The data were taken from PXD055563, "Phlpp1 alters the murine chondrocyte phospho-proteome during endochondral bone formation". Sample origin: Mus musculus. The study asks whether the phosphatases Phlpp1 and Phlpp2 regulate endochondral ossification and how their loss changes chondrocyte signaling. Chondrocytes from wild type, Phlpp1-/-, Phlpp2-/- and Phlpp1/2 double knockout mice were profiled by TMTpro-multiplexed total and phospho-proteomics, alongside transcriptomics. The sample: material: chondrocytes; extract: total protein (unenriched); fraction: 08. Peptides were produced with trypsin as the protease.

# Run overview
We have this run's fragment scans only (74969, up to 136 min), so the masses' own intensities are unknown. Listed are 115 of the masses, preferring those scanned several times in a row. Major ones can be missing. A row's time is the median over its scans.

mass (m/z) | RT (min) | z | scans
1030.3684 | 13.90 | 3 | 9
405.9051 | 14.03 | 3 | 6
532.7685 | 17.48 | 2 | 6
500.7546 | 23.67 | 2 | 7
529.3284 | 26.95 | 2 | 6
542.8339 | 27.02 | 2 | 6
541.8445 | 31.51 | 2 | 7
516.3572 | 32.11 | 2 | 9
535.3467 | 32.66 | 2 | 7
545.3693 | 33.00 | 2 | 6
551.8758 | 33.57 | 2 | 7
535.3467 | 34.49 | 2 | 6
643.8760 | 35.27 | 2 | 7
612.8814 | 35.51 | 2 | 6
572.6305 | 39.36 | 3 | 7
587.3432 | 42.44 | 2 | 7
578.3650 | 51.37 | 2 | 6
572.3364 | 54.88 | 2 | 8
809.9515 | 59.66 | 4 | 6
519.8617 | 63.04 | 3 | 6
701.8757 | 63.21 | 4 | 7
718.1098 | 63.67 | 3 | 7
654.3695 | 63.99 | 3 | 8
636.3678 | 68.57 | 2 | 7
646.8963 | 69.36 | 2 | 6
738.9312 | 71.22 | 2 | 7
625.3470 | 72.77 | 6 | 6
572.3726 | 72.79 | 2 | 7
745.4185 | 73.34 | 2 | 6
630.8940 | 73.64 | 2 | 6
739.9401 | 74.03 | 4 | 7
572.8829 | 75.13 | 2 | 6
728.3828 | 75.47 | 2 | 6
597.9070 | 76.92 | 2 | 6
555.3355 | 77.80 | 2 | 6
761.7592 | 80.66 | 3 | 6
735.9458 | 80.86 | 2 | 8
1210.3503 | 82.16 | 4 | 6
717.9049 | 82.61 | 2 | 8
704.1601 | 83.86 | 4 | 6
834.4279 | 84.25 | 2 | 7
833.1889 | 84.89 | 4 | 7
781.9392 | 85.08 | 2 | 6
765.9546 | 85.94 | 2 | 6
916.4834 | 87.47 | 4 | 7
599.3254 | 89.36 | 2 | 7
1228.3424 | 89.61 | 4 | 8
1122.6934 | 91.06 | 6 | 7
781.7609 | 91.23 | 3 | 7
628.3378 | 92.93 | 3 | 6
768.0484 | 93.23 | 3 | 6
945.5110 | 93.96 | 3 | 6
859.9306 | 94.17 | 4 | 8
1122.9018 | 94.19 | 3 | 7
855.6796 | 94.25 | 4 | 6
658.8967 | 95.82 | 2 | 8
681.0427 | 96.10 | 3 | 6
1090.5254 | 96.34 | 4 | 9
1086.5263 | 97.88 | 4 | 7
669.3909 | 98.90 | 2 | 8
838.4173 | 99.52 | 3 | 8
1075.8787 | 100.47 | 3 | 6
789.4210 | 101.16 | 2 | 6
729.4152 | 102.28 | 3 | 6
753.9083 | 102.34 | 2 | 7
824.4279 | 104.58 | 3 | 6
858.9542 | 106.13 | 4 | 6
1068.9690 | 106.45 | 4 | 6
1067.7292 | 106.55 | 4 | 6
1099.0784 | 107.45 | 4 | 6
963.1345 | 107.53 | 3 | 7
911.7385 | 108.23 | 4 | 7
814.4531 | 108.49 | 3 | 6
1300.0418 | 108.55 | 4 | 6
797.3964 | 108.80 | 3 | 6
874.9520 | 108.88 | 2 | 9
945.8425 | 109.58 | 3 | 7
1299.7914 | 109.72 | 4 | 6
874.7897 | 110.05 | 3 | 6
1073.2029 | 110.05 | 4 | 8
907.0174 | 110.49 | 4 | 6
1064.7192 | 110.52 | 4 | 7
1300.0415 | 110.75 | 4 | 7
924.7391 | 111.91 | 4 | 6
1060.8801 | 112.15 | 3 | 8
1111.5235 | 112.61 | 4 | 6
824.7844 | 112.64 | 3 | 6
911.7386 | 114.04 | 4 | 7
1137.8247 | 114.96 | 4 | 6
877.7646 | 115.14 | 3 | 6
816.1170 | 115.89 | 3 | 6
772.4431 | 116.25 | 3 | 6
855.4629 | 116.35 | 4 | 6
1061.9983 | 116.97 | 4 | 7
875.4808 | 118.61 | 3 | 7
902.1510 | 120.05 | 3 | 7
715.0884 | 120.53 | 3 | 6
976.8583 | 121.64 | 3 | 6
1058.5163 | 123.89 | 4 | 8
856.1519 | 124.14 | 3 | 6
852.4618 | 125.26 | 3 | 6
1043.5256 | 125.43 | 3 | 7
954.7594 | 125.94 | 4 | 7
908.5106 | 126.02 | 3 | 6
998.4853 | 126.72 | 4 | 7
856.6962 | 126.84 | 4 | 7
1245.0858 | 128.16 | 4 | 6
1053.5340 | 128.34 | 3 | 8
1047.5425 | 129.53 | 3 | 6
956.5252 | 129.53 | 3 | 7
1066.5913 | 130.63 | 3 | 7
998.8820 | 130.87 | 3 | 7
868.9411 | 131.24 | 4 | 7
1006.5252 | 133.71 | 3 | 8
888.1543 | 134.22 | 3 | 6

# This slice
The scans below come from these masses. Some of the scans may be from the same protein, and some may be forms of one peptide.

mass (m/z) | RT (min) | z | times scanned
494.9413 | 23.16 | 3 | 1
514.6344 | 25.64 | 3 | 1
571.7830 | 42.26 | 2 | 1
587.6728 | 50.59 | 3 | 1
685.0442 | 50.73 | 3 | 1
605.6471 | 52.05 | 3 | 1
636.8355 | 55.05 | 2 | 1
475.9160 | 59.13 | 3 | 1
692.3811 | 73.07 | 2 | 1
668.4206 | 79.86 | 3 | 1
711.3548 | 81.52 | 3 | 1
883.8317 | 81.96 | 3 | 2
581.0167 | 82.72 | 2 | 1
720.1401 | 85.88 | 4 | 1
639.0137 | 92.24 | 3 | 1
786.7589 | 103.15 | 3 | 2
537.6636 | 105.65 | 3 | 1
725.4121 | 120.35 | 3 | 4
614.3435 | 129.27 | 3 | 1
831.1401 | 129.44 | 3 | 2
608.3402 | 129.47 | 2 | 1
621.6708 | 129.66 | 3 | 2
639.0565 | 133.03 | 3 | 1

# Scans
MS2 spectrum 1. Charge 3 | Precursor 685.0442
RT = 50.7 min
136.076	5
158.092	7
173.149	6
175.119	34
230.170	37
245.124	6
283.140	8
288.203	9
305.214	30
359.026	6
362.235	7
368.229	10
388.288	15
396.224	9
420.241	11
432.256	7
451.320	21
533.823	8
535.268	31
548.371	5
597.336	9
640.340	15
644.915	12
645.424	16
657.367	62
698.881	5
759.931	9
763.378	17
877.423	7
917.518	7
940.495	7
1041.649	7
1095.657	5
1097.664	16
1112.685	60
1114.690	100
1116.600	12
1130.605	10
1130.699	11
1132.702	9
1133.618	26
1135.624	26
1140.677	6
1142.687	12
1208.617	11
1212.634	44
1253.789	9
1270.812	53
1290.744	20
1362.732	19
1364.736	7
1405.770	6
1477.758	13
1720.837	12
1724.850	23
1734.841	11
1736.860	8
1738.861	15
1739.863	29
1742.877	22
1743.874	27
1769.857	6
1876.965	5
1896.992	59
Best candidate: [TMTpro]-DDIDNSK[TMTpro]PGAGLSR
Match confidence: confident, 99%
Could also be: -
Protein: Golgi-specific brefeldin A-resistance guanine nucleotide exchange factor 1 (Gbf1, Q6DFZ1)
Labelled peaks: y1-NH3 (158.092), y1 (175.119), y2-NH3 (245.124), internal PGAG (283.140), cleaved tag (305.214), internal PGAGL (396.224), b1 (420.241), y4 (432.256), b2 (535.268), y7-NH3 (640.340), y7 (657.367), b7++ (698.881), y12++ (759.931), b4 (763.378), b5 (877.423), y10 (1290.744), y11 (1405.770)

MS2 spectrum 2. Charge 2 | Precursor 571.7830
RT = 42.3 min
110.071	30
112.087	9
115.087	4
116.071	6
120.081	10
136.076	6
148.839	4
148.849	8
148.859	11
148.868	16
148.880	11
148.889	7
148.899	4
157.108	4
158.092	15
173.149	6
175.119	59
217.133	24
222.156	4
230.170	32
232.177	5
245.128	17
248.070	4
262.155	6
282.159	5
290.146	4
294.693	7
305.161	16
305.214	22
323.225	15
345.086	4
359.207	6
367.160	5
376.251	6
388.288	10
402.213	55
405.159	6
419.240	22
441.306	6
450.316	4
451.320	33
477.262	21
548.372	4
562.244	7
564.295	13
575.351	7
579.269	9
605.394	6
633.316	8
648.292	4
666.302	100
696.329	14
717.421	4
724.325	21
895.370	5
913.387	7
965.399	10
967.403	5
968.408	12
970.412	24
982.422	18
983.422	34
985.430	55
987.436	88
Best candidate: [TMTpro]-GDSC[Carbamidomethyl]PFR
Match confidence: confident, 98%
Could also be: -
Protein: Zinc finger CCCH domain-containing protein 11A (Zc3h11a, Q6NZF1)
Labelled peaks: immonium R-NH3 (112.087), immonium F (120.081), y1-H2O (157.108), y1-NH3 (158.092), y1 (175.119), y2-NH3 (305.161), cleaved tag (305.214), y3-NH3 (402.213), internal C[Carbamidomethyl]PF (405.159), y3 (419.240), b2 (477.262), y4-NH3 (562.244), b3 (564.295), y4 (579.269), y5-H2O (648.292), y5 (666.302), a4 (696.329), b4 (724.325)

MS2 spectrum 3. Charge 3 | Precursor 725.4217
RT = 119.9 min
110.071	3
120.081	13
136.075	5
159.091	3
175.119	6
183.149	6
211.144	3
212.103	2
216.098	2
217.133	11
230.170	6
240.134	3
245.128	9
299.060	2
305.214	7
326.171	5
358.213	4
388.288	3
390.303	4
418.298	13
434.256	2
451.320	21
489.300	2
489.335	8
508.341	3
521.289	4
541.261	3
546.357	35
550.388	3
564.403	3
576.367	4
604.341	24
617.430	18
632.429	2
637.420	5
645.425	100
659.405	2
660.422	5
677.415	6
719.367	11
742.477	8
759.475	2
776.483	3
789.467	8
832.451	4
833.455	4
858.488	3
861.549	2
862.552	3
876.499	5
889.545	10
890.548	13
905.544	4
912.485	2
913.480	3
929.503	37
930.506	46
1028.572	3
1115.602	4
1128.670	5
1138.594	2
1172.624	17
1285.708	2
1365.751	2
Best candidate: [TMTpro]-LAGVPFLGSVPLDSQLTR
Match confidence: confident, 99%
Could also be: -
Protein: Cytosolic Fe-S cluster assembly factor NUBP2 (Nubp2, Q9R061)
Labelled peaks: immonium F (120.081), y1 (175.119), internal PL-CO (183.149), internal PL (211.144), internal SQ (216.098), internal PF-CO (217.133), internal PF (245.128), cleaved tag (305.214), internal PLD (326.171), internal PFL (358.213), a1 (390.303), b1 (418.298), b2 (489.335), internal PLDSQ (541.261), b3 (546.357), y5 (604.341), a4 (617.430), b4 (645.425), y6 (719.367), b5 (742.477), y7 (832.451), a6 (861.549), b6 (889.545), y8-NH3 (912.485), y8 (929.503), y9 (1028.572), y10 (1115.602), b9-H2O (1128.670), y11 (1172.624), y12 (1285.708)
Looks chimeric with: [TMTpro]-ELLESFDSALQSVK[TMTpro], charge 3, m/z 725.41; its peaks: y1 (451.320), y2 (550.388), y3 (637.420), b3 (660.422), b4 (789.467), b5 (876.499), b7 (1138.594)

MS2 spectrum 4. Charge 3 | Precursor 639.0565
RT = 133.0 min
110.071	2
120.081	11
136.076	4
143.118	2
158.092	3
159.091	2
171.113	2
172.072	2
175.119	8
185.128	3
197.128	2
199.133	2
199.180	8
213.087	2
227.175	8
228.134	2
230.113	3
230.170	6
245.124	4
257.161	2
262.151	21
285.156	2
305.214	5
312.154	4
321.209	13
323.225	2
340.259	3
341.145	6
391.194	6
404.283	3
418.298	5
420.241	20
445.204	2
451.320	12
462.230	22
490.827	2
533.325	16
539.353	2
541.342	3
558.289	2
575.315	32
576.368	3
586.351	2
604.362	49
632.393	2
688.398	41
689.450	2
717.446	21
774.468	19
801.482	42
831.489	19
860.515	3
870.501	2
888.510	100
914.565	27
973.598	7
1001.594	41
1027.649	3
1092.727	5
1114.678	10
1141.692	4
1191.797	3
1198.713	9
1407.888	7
Best candidate: [TMTpro]-N[Deamidated]LALGGGLLLLLAESR
Match confidence: confident, 99%
Could also be: -
Protein: Surfeit locus protein 4 (Surf4, Q64310)
Labelled peaks: internal LG-CO (143.118), y1-NH3 (158.092), internal LG (171.113), internal GGG (172.072), y1 (175.119), internal LA (185.128), internal LL-CO (199.180), internal LL (227.175), internal LGG (228.134), y2-NH3 (245.124), y2 (262.151), internal LGGG (285.156), cleaved tag (305.214), internal LLL (340.259), y3 (391.194), b1 (420.241), y4-NH3 (445.204), y4 (462.230), b2 (533.325), y5-NH3 (558.289), y5 (575.315), a3 (576.368), b3-H2O (586.351), b3 (604.362), y6 (688.398), a4 (689.450), b4 (717.446), b5 (774.468), y7 (801.482), b6 (831.489), a7 (860.515), b7-H2O (870.501), b7 (888.510), y8 (914.565), a8 (973.598), b8 (1001.594), y9 (1027.649), b9 (1114.678), y11 (1141.692), y12 (1198.713)

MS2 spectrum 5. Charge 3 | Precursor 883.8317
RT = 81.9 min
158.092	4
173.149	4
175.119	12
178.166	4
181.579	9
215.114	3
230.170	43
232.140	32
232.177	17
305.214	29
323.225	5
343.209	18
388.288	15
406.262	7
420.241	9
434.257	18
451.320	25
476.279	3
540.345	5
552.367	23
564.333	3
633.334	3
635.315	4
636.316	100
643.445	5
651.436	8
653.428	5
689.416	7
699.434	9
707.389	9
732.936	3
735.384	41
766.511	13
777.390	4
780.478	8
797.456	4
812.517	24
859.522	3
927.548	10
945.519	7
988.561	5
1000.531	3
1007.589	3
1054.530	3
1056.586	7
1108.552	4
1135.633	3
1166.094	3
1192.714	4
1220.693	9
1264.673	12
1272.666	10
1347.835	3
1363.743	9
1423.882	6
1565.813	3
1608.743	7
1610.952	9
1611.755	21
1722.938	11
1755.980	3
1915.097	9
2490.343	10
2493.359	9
Best candidate: [TMTpro]-ESDVPLK[TMTpro]SEEFEVTK[TMTpro]
Match confidence: confident, 99%
Could also be: -
Protein: Myeloid-derived growth factor (Mydgf, Q9CPT4)
Labelled peaks: cleaved tag (305.214), a1 (406.262), b1 (434.257), y1 (451.320), y2 (552.367), b3 (636.316), internal PLK[TMTpro] (643.445), y3 (651.436), b7++ (689.416), a4 (707.389), b8++ (732.936), b4 (735.384), y4 (780.478), b9++ (797.456), internal PLK[TMTpro]SE (859.522), y5 (927.548), b6 (945.519), internal PLK[TMTpro]SEE (988.561), y12++ (1007.589), y6 (1056.586), y8 (1272.666), b10 (1722.938), y11 (1915.097)

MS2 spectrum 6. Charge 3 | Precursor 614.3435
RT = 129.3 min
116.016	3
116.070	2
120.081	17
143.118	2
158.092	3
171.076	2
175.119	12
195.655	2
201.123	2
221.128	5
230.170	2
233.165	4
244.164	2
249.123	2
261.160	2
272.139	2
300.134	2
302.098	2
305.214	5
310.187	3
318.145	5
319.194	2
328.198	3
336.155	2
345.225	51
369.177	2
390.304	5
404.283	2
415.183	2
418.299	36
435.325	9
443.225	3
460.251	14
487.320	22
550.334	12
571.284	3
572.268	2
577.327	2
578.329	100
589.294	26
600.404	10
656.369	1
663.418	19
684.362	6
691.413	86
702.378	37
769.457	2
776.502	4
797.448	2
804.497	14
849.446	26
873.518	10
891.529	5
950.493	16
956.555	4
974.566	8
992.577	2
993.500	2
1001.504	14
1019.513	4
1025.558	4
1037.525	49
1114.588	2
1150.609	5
Best candidate: [TMTpro]-LC[Carbamidomethyl]LISTFLEDGIR
Match confidence: confident, 99%
Could also be: -
Protein: Surfeit locus protein 4 (Surf4, Q64310)
Labelled peaks: immonium F (120.081), y1-NH3 (158.092), y1 (175.119), internal IS (201.123), internal TF-CO (221.128), internal FL-CO (233.165), internal TF (249.123), internal FL (261.160), internal EDG (302.098), cleaved tag (305.214), internal STF-H2O (318.145), y3-NH3 (328.198), internal STF (336.155), y3 (345.225), a1 (390.304), internal LEDG (415.183), b1 (418.299), y4-NH3 (443.225), y4 (460.251), a2 (550.334), y5-H2O (571.284), y5-NH3 (572.268), b2 (578.329), y5 (589.294), a3 (663.418), y6-H2O (684.362), b3 (691.413), y6 (702.378), a4 (776.502), b4 (804.497), y7 (849.446), b5-H2O (873.518), b5 (891.529), y8 (950.493), b6-H2O (974.566), b6 (992.577), y9-H2O (1019.513), y9 (1037.525), y10 (1150.609)

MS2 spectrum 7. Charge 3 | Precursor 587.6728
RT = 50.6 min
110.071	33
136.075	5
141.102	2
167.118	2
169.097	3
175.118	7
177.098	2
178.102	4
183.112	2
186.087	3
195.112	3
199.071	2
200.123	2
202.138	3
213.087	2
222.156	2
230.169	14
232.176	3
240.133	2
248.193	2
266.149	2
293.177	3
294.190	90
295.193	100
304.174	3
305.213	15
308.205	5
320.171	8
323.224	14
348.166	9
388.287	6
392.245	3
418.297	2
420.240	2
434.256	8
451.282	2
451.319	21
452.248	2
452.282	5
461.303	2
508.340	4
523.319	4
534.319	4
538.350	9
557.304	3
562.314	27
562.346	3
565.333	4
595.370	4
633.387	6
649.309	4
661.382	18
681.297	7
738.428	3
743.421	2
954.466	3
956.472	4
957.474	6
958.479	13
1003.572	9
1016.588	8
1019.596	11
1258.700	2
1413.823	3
Best candidate: [TMTpro]-EQVPPPAAESK[TMTpro]
Match confidence: confident, 99%
Could also be: -
Protein: Transmembrane protein 214 (Tmem214, Q8BM55)
Labelled peaks: cleaved tag (305.213), b1 (434.256), y1 (451.319), a2 (534.319), y2 (538.350), b2 (562.314), a3 (633.387), b3 (661.382), y4 (738.428), y7 (1003.572)

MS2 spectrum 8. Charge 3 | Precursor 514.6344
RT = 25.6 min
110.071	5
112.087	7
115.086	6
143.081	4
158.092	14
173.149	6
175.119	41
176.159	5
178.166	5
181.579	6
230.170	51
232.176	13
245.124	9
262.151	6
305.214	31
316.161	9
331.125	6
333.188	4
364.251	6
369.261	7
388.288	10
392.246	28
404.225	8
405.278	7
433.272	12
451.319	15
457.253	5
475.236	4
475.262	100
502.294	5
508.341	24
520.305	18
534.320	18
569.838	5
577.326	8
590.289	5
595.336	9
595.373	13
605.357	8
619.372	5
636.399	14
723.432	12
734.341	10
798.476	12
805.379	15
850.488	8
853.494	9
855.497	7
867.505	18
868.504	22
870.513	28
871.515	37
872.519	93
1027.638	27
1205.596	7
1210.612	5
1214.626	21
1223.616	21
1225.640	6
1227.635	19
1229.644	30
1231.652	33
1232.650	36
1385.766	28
Best candidate: [TMTpro]-K[TMTpro]AGSDAAASR
Match confidence: confident, 99%
Could also be: -
Protein: Large ribosomal subunit protein eL6 (Rpl6, P47911)
Labelled peaks: immonium R-NH3 (112.087), y1-NH3 (158.092), y1 (175.119), y2-NH3 (245.124), y2 (262.151), cleaved tag (305.214), y3-NH3 (316.161), internal AGSD (331.125), y3 (333.188), b1++ (369.261), y4 (404.225), y5-H2O (457.253), y5 (475.262), b5++ (534.320), b6++ (569.838), y6 (590.289), b7++ (605.357), y8 (734.341), y9 (805.379)

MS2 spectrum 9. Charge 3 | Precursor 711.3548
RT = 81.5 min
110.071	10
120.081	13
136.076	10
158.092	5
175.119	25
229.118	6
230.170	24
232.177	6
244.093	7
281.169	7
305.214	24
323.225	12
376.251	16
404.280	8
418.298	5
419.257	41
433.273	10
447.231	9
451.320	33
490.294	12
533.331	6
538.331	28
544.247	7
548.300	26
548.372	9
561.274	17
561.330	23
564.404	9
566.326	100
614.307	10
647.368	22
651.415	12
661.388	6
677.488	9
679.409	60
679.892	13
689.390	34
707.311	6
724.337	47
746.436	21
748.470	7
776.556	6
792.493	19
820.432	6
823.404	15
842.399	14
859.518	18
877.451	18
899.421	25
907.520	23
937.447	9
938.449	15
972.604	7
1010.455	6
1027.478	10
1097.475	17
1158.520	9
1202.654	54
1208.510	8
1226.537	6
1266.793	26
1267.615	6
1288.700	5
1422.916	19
Best candidate: [TMTpro]-NFILDQC[Carbamidomethyl]NVYNSGQR
Match confidence: confident, 99%
Could also be: -
Protein: Heterogeneous nuclear ribonucleoprotein U-like protein 2 (Hnrnpul2, Q00PI9)
Labelled peaks: immonium F (120.081), immonium Y (136.076), y1-NH3 (158.092), y1 (175.119), internal LD (229.118), internal DQ (244.093), cleaved tag (305.214), b1 (419.257), y4 (447.231), a2 (538.331), y5-NH3 (544.247), y5 (561.274), b2 (566.326), a3 (651.415), b3 (679.409), y6-NH3 (707.311), y6 (724.337), b4 (792.493), y7 (823.404), b5 (907.520), y8 (937.447), y9 (1097.475), y10-NH3 (1208.510)
Looks chimeric with: [TMTpro]-AGGAQMGVMQGPMGPMGPR, charge 3, m/z 712.02; its peaks: b2 (433.273), b3 (490.294), b4 (561.330), y6 (614.307), b5 (689.390), b6 (820.432), y8 (842.399), b7 (877.451), y9 (899.421), y10 (1027.478), y11 (1158.520)

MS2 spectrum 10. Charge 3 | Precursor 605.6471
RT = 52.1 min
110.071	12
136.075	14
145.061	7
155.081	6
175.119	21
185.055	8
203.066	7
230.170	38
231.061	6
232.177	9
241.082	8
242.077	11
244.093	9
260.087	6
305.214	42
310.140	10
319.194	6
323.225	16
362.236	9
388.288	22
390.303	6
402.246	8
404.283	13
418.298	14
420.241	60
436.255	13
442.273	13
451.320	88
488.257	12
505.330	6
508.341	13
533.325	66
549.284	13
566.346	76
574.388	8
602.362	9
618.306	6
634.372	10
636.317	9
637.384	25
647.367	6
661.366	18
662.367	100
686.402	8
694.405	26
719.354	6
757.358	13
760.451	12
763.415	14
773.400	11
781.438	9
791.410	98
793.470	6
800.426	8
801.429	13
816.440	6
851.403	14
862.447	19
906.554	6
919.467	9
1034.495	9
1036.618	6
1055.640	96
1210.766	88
Best candidate: [TMTpro]-DLEEAGDSGADK[TMTpro]
Match confidence: confident, 99%
Could also be: -
Protein: Golgi-specific brefeldin A-resistance guanine nucleotide exchange factor 1 (Gbf1, Q6DFZ1)
Labelled peaks: internal SG (145.061), internal DS-H2O (185.055), internal DS (203.066), internal GDS-H2O (242.077), internal AGD (244.093), internal GDS (260.087), cleaved tag (305.214), y3++ (319.194), b1 (420.241), y1 (451.320), a2 (505.330), b2 (533.325), y2 (566.346), a3 (634.372), y3 (637.384), b3 (662.367), y4 (694.405), a4 (763.415), b4-H2O (773.400), y5 (781.438), b4 (791.410), b5 (862.447), b6 (919.467), b7 (1034.495)

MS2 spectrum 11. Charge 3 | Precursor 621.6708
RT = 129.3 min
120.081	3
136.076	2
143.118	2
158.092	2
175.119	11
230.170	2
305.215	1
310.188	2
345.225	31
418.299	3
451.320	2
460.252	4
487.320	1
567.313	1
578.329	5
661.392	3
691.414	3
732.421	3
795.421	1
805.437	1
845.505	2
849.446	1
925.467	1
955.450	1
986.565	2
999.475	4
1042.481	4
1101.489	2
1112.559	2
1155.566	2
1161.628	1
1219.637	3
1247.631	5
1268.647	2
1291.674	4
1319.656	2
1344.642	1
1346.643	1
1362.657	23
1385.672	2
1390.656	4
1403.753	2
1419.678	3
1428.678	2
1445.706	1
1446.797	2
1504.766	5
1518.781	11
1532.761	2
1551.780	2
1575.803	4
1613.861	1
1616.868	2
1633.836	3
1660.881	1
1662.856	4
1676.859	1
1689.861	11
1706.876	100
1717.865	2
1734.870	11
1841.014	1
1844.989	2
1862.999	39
Best candidate: unknown

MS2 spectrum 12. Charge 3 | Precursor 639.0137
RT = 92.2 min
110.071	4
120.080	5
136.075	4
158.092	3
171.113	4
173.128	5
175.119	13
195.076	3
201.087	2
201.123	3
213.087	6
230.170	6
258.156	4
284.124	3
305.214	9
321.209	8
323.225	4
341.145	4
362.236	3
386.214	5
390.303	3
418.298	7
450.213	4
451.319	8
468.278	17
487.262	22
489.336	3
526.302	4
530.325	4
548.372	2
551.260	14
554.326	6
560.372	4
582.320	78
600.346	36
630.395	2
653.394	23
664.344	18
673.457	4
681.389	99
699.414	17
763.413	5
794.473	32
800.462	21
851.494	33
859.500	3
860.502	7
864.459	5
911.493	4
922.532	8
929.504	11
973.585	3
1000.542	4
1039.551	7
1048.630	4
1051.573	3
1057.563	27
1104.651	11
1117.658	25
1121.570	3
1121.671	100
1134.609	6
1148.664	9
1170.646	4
Best candidate: [TMTpro]-YNVLGAETVLTQM[Oxidation]R
Match confidence: confident, 99%
Could also be: -
Protein: Heterogeneous nuclear ribonucleoprotein U-like protein 2 (Hnrnpul2, Q00PI9)
Labelled peaks: immonium Y (136.075), y1-NH3 (158.092), internal LG (171.113), internal TV-CO (173.128), y1 (175.119), internal AE (201.087), internal TV (201.123), y2-CH4SO (258.156), cleaved tag (305.214), y3-CH4SO (386.214), y3 (450.213), b1 (468.278), y4-CH4SO (487.262), y4 (551.260), a2 (554.326), b2 (582.320), y5-CH4SO (600.346), a3 (653.394), y5 (664.344), b3 (681.389), y6-CH4SO (699.414), y6 (763.413), b4 (794.473), y7-CH4SO (800.462), b5 (851.494), y7 (864.459), b6 (922.532), y8-CH4SO (929.504), y9-CH4SO (1000.542), b7 (1051.573), y10-CH4SO (1057.563), y10 (1121.570), b8-H2O (1134.609), y11-CH4SO (1170.646)

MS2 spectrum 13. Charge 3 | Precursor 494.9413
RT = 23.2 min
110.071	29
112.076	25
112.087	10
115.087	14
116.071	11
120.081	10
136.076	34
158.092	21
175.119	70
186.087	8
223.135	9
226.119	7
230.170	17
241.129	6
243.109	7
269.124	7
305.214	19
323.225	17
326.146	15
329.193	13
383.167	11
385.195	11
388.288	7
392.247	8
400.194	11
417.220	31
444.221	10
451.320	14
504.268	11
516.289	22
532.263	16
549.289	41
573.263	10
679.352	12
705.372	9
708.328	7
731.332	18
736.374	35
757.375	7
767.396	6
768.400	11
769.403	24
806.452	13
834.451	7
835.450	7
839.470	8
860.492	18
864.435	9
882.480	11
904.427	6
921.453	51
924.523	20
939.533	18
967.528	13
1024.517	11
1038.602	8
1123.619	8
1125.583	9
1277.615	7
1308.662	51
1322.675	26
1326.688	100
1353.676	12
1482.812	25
Best candidate: [TMTpro]-SR[Methyl]GQGYVGGQR
Match confidence: fairly confident, 90%
Could also be: -
Protein: Heterogeneous nuclear ribonucleoprotein U-like protein 2 (Hnrnpul2, Q00PI9)
Labelled peaks: immonium R-NH3 (112.087), immonium Y (136.076), y1-NH3 (158.092), y1 (175.119), internal GQG (243.109), cleaved tag (305.214), b1 (392.247), y4-NH3 (400.194), y4 (417.220), y5 (516.289), y6 (679.352), y7 (736.374), y8 (864.435), y9-NH3 (904.427), y9 (921.453), a6 (939.533), b6 (967.528), b8 (1123.619), precursor (1482.812)

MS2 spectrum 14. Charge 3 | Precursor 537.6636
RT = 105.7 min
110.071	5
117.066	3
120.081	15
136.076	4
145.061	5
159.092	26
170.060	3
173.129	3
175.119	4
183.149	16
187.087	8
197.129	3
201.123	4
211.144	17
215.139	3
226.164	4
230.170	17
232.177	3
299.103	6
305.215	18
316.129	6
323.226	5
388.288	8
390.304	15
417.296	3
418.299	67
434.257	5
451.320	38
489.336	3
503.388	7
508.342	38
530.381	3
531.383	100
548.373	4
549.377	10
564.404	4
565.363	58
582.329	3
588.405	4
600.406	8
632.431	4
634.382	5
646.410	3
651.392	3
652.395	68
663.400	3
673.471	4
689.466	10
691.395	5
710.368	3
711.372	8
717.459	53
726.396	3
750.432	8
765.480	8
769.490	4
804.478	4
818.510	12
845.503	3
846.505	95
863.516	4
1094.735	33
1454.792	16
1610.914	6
Best candidate: [TMTpro]-LIWEISGGK[TMTpro]
Match confidence: confident, 99%
Could also be: -
Protein: Zinc finger CCCH domain-containing protein 11A (Zc3h11a, Q6NZF1)
Labelled peaks: internal SG-CO (117.066), internal SG (145.061), immonium W (159.092), internal IS-CO (173.129), internal IS (201.123), y1++ (226.164), cleaved tag (305.215), internal WE (316.129), a1 (390.304), b1 (418.299), y1 (451.320), a2 (503.388), y2 (508.342), b2 (531.383), y3 (565.363), y4-H2O (634.382), y4 (652.395), a3 (689.466), b3 (717.459), y5 (765.480), a4 (818.510), b4 (846.505)

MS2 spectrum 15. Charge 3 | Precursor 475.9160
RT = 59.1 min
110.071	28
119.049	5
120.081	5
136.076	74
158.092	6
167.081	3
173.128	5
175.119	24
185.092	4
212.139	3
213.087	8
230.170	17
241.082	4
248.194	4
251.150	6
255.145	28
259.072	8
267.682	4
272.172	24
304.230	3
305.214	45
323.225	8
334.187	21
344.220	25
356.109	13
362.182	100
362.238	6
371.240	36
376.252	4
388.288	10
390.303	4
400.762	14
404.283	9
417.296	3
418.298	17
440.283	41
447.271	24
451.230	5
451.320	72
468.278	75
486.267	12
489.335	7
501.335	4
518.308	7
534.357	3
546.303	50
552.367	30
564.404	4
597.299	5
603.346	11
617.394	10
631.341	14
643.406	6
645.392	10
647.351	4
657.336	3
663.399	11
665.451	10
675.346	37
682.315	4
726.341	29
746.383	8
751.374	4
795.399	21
Best candidate: [TMTpro]-YYPT[Dehydrated]EDVPR
Match confidence: tentative, 55%
Could also be: [TMTpro]-YYPTE[Dehydrated]DVPR (doubtful, 25%); [TMTpro]-YYPTED[Dehydrated]VPR (doubtful, 5%)
Protein: Large ribosomal subunit protein eL6 (Rpl6, P47911)
Labelled peaks, taking the likeliest candidate: immonium Y (136.076), y1-NH3 (158.092), y1 (175.119), y2-NH3 (255.145), y2 (272.172), cleaved tag (305.214), y3 (371.240), a1 (440.283), b1 (468.278), y4 (486.267), y5-H2O (597.299), a2 (603.346), b2 (631.341), y7 (795.399)

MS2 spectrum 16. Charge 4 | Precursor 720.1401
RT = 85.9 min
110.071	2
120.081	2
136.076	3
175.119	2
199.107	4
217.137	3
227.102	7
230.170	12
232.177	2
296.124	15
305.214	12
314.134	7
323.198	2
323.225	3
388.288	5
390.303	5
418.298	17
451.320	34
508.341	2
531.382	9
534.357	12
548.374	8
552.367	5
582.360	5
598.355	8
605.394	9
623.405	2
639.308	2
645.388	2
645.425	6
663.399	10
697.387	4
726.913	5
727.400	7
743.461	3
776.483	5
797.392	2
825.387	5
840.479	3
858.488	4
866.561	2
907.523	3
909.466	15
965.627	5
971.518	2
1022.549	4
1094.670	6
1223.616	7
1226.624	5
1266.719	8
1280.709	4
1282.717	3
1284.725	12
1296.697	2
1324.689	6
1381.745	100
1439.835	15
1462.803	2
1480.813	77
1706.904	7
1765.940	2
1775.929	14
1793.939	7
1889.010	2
Best candidate: [TMTpro]-K[TMTpro]EVEGDDVPESIMLEM[Oxidation]K[TMTpro]
Match confidence: confident, 99%
Could also be: -
Protein: Heterogeneous nuclear ribonucleoprotein U-like protein 2 (Hnrnpul2, Q00PI9)
Labelled peaks: internal PE-CO (199.107), internal PE (227.102), internal PES-H2O (296.124), cleaved tag (305.214), internal PES (314.134), y1 (451.320), y2-CH4SO (534.357), y2 (598.355), y3-CH4SO (663.399), y3 (727.400), y4-CH4SO (776.483), y4 (840.479), b2 (866.561), y5-CH4SO (907.523), b3 (965.627), y5 (971.518), b4 (1094.670), b6 (1266.719), b7 (1381.745), b8-H2O (1462.803), b8 (1480.813), b10 (1706.904), a11 (1765.940), b11-H2O (1775.929), b11 (1793.939), b12-H2O (1889.010)

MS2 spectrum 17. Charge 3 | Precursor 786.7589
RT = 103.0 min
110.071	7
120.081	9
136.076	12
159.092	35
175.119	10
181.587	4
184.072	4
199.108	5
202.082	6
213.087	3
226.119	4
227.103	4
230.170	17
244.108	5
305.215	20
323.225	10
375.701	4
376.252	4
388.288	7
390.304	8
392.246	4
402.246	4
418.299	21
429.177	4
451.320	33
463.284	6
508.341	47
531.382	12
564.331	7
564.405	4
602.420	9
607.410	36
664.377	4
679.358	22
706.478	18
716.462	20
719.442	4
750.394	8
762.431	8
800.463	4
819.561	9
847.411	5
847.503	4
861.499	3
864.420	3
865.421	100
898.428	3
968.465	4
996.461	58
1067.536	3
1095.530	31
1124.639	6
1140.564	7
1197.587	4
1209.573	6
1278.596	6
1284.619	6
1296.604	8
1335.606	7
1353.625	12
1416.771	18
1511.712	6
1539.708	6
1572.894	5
Best candidate: [TMTpro]-SATDADMVNSGWLVVGK[TMTpro]
Match confidence: confident, 99%
Could also be: -
Protein: Golgi-specific brefeldin A-resistance guanine nucleotide exchange factor 1 (Gbf1, Q6DFZ1)
Labelled peaks: immonium W (159.092), internal NS-H2O (184.072), internal NS (202.082), internal GW (244.108), cleaved tag (305.215), b1 (392.246), y1 (451.320), b2 (463.284), y2 (508.341), b3 (564.331), y3 (607.410), b4 (679.358), y4 (706.478), b5 (750.394), y5 (819.561), b6-H2O (847.411), b6 (865.421), a7 (968.465), b7 (996.461), a8 (1067.536), b8 (1095.530), b9 (1209.573), b10-H2O (1278.596), b10 (1296.604), b11-H2O (1335.606), b11 (1353.625), a12 (1511.712), b12 (1539.708)
Looks chimeric with: [TMTpro]-LIANMPESGPSYEFQLTR, charge 3, m/z 786.41; its peaks: y1 (175.119), b2 (531.382), b3 (602.420), y5 (664.377), b4 (716.462), b5 (847.503), y9 (1140.564), y10 (1197.587), y11 (1284.619)

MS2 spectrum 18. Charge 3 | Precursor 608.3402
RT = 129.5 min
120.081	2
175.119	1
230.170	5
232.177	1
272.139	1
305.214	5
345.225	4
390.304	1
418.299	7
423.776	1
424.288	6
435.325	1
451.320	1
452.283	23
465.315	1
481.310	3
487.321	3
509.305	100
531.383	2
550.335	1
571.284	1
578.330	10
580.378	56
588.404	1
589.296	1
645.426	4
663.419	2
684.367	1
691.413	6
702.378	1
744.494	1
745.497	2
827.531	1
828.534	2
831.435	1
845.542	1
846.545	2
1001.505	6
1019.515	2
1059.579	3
Best candidate: [TMTpro]-LC[Carbamidomethyl]LIST[Dehydrated]FLEDGIR
Match confidence: tentative, 50%
Could also be: [TMTpro]-LC[Carbamidomethyl]LIS[Dehydrated]TFLEDGIR (doubtful, 25%)
Protein: Surfeit locus protein 4 (Surf4, Q64310), if the peptide is right
Labelled peaks, taking the likeliest candidate: immonium F (120.081), y1 (175.119), cleaved tag (305.214), y3 (345.225), a1 (390.304), b1 (418.299), a2 (550.335), y5-H2O (571.284), b2 (578.330), y5 (589.296), a3 (663.419), y6-H2O (684.367), b3 (691.413), y6 (702.378), y7-H2O (831.435), y9-H2O (1001.505), y9 (1019.515)

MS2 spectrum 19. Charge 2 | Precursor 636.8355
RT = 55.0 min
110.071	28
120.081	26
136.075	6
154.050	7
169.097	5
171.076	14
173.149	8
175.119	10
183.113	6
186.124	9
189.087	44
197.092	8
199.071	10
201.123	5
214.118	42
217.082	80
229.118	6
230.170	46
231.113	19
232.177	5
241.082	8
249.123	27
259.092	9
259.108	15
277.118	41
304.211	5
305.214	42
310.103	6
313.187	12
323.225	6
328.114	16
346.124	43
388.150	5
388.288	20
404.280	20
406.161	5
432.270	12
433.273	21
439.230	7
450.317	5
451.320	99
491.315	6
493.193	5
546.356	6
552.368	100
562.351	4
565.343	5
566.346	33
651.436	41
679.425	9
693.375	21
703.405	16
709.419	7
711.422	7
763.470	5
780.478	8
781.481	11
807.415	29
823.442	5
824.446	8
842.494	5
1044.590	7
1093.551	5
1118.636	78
Against scan 5, the neutral mass is about 1376.82 Da lighter. The peaks in common include scan 5's y1, y2, y3 and y4. Shifted by that mass: scan 5's b10 to 346.124 (b3 here).
Best candidate: SEEFEVTK[TMTpro]
Match confidence: confident, 99%
Could also be: -
Protein: Myeloid-derived growth factor (Mydgf, Q9CPT4)
Labelled peaks: immonium F (120.081), a2 (189.087), b2-H2O (199.071), b2 (217.082), cleaved tag (305.214), b3-H2O (328.114), b3 (346.124), internal EEF-H2O (388.150), internal EEF (406.161), y1 (451.320), b4 (493.193), y2 (552.368), y3 (651.436), y4 (780.478)

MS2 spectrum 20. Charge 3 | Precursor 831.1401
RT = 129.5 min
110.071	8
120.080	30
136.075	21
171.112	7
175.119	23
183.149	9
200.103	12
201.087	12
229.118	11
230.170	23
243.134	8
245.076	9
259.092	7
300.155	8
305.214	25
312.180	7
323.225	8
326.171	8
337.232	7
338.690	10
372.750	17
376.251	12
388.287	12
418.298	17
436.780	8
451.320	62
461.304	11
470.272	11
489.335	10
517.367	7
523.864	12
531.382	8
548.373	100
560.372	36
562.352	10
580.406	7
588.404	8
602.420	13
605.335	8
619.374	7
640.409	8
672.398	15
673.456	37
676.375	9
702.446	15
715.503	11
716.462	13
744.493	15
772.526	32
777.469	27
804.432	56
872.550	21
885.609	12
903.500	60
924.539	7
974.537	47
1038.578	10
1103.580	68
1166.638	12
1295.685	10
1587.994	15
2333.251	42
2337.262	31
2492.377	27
Best candidate: [TMTpro]-WNAQVAEIAEELATLPK[TMTpro]
Match confidence: confident, 99%
Could also be: -
Protein: Cytoplasmic dynein 2 heavy chain 1 (Dync2h1, Q45VK7)
Labelled peaks: internal VAE (300.155), cleaved tag (305.214), y4-H2O++ (372.750), y1 (451.320), y2 (548.373), b2 (605.335), b3 (676.375), y4-H2O (744.493), b4 (804.432), b5 (903.500), b6 (974.537), b7 (1103.580)

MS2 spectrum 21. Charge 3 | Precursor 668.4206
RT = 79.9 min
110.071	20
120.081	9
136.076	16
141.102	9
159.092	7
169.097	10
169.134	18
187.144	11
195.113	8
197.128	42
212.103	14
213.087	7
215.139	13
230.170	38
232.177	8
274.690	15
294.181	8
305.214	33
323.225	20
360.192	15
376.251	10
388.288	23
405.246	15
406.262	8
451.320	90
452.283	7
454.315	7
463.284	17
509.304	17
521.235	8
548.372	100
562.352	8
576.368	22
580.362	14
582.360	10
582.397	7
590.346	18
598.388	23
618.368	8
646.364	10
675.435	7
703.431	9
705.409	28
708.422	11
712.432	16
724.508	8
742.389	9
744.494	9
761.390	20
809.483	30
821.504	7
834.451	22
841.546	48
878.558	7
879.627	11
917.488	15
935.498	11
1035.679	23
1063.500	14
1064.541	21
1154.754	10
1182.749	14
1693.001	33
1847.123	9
Best candidate: [TMTpro]-K[TMTpro]GIQFLQEK[TMTpro]
Match confidence: confident, 99%
Could also be: -
Protein: Golgi-specific brefeldin A-resistance guanine nucleotide exchange factor 1 (Gbf1, Q6DFZ1)
Labelled peaks: immonium F (120.081), cleaved tag (305.214), y1 (451.320), b3++ (454.315), y2-H2O (562.352), y2 (580.362), y3 (708.422), y4 (821.504), a3 (879.627), b4 (1035.679), a5 (1154.754), b5 (1182.749)
Looks chimeric with: [TMTpro]-ASIEETEVPPVPK[TMTpro], charge 3, m/z 668.72; its peaks: b2 (463.284), y2 (548.372), b3 (576.368), b4 (705.409), y4 (744.494), b5 (834.451), y5 (841.546), b6 (935.498), b7 (1064.541)

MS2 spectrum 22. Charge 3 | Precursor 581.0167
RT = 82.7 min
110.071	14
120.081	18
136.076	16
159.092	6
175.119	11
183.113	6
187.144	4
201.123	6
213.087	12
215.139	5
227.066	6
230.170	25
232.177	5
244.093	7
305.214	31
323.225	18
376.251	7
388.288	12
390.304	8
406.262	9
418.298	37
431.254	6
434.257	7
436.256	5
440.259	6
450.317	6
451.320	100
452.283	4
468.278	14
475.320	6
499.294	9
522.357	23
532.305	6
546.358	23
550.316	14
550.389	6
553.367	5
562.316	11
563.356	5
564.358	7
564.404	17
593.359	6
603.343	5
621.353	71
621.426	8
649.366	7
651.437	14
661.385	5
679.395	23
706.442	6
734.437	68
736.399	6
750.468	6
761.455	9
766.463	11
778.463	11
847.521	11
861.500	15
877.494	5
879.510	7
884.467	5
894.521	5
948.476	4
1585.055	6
Best candidate: [TMTpro]-ASSALIQDSLK[TMTpro]
Match confidence: confident, 99%
Could also be: -
Protein: Cytoplasmic dynein 2 heavy chain 1 (Dync2h1, Q45VK7)
Labelled peaks: cleaved tag (305.214), b1 (376.251), y1 (451.320), b3-H2O (532.305), b3 (550.316), y2 (564.404), a4 (593.359), b4-H2O (603.343), b4 (621.353), y3 (651.437), a5 (706.442), b5 (734.437), y4 (766.463), b6 (847.521), y5-NH3 (877.494), y5 (894.521)

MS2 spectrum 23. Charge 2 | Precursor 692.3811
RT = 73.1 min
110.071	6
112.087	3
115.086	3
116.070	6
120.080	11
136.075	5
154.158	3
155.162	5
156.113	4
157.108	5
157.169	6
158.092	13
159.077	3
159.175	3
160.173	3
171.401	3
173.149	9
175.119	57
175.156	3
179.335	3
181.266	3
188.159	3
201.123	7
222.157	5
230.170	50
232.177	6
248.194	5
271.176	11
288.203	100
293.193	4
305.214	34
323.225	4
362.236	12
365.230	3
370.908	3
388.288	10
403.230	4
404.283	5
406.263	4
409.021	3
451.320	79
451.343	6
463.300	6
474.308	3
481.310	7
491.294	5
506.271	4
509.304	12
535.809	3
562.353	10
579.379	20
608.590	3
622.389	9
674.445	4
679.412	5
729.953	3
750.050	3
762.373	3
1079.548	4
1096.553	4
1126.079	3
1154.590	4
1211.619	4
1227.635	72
Best candidate: [TMTpro]-GFLGSNTDLR
Match confidence: confident, 99%
Could also be: -
Protein: Uncharacterized protein CXorf38 homolog (Q8C5K5)
Labelled peaks: immonium R-NH3 (112.087), immonium F (120.080), y1-H2O (157.108), y1-NH3 (158.092), y1 (175.119), y2-NH3 (271.176), y2 (288.203), cleaved tag (305.214), b1 (362.236), y3 (403.230), a2 (481.310), b2-H2O (491.294), b2 (509.304), b3 (622.389), b4 (679.412), y7 (762.373), b8 (1096.553)

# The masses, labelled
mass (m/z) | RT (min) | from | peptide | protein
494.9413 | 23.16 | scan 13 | [TMTpro]-SR[Methyl]GQGYVGGQR | Hnrnpul2
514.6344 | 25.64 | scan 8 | [TMTpro]-K[TMTpro]AGSDAAASR | Rpl6
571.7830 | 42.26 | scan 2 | [TMTpro]-GDSC[Carbamidomethyl]PFR | Zc3h11a
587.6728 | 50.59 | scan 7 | [TMTpro]-EQVPPPAAESK[TMTpro] | Tmem214
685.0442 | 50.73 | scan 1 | [TMTpro]-DDIDNSK[TMTpro]PGAGLSR | Gbf1
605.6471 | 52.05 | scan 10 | [TMTpro]-DLEEAGDSGADK[TMTpro] | Gbf1
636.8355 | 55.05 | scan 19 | SEEFEVTK[TMTpro] | Mydgf
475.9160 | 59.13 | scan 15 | [TMTpro]-YYPT[Dehydrated]EDVPR (site uncertain) | Rpl6
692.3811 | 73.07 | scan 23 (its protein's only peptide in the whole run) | [TMTpro]-GFLGSNTDLR | Uncharacterized protein CXorf38 homolog (Q8C5K5) (rests on one peptide)
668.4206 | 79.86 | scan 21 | [TMTpro]-K[TMTpro]GIQFLQEK[TMTpro] | Gbf1
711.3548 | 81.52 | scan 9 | [TMTpro]-NFILDQC[Carbamidomethyl]NVYNSGQR | Hnrnpul2
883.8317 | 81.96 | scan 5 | [TMTpro]-ESDVPLK[TMTpro]SEEFEVTK[TMTpro] | Mydgf
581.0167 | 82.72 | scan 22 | [TMTpro]-ASSALIQDSLK[TMTpro] | Dync2h1
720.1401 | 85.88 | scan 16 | [TMTpro]-K[TMTpro]EVEGDDVPESIMLEM[Oxidation]K[TMTpro] | Hnrnpul2
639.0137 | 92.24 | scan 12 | [TMTpro]-YNVLGAETVLTQM[Oxidation]R | Hnrnpul2
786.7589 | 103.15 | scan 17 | [TMTpro]-SATDADMVNSGWLVVGK[TMTpro] | Gbf1
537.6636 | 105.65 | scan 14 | [TMTpro]-LIWEISGGK[TMTpro] | Zc3h11a
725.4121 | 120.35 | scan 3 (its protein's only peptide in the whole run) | [TMTpro]-LAGVPFLGSVPLDSQLTR | Nubp2 (rests on one peptide)
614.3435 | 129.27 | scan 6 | [TMTpro]-LC[Carbamidomethyl]LISTFLEDGIR | Surf4
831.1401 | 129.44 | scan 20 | [TMTpro]-WNAQVAEIAEELATLPK[TMTpro] | Dync2h1
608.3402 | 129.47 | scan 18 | [TMTpro]-LC[Carbamidomethyl]LIST[Dehydrated]FLEDGIR (only a guess) | Surf4, if the peptide is right
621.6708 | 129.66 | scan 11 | unassigned | -
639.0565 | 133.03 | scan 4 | [TMTpro]-N[Deamidated]LALGGGLLLLLAESR | Surf4

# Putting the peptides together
- Scans 1, 10, 17 and 21: 4 peptides of Golgi-specific brefeldin A-resistance guanine nucleotide exchange factor 1 (Gbf1, Q6DFZ1). These scans cover residues 663-674, 716-724 and 1335-1365 of its 1861 residues.
- Scans 2 and 14: 2 peptides of Zinc finger CCCH domain-containing protein 11A (Zc3h11a, Q6NZF1). These scans cover residues 19-25 and 758-766 of its 792 residues.
- Scans 4 and 6: 2 peptides of Surfeit locus protein 4 (Surf4, Q64310). These scans cover residues 31-43 and 120-135 of its 269 residues. Scan 18 may belong here too.
- Scans 5 and 19: 2 peptides of Myeloid-derived growth factor (Mydgf, Q9CPT4). These scans cover residues 124-138 of its 166 residues.
- Scans 8 and 15: 2 peptides of Large ribosomal subunit protein eL6 (Rpl6, P47911). These scans cover residues 18-27 and 123-131 of its 296 residues.
- Scans 9, 12, 13 and 16: 4 peptides of Heterogeneous nuclear ribonucleoprotein U-like protein 2 (Hnrnpul2, Q00PI9). These scans cover residues 479-492, 530-544, 575-591 and 653-663 of its 745 residues.
- Scans 20 and 22: 2 peptides of Cytoplasmic dynein 2 heavy chain 1 (Dync2h1, Q45VK7). These scans cover residues 3185-3201 and 3465-3475 of its 4306 residues.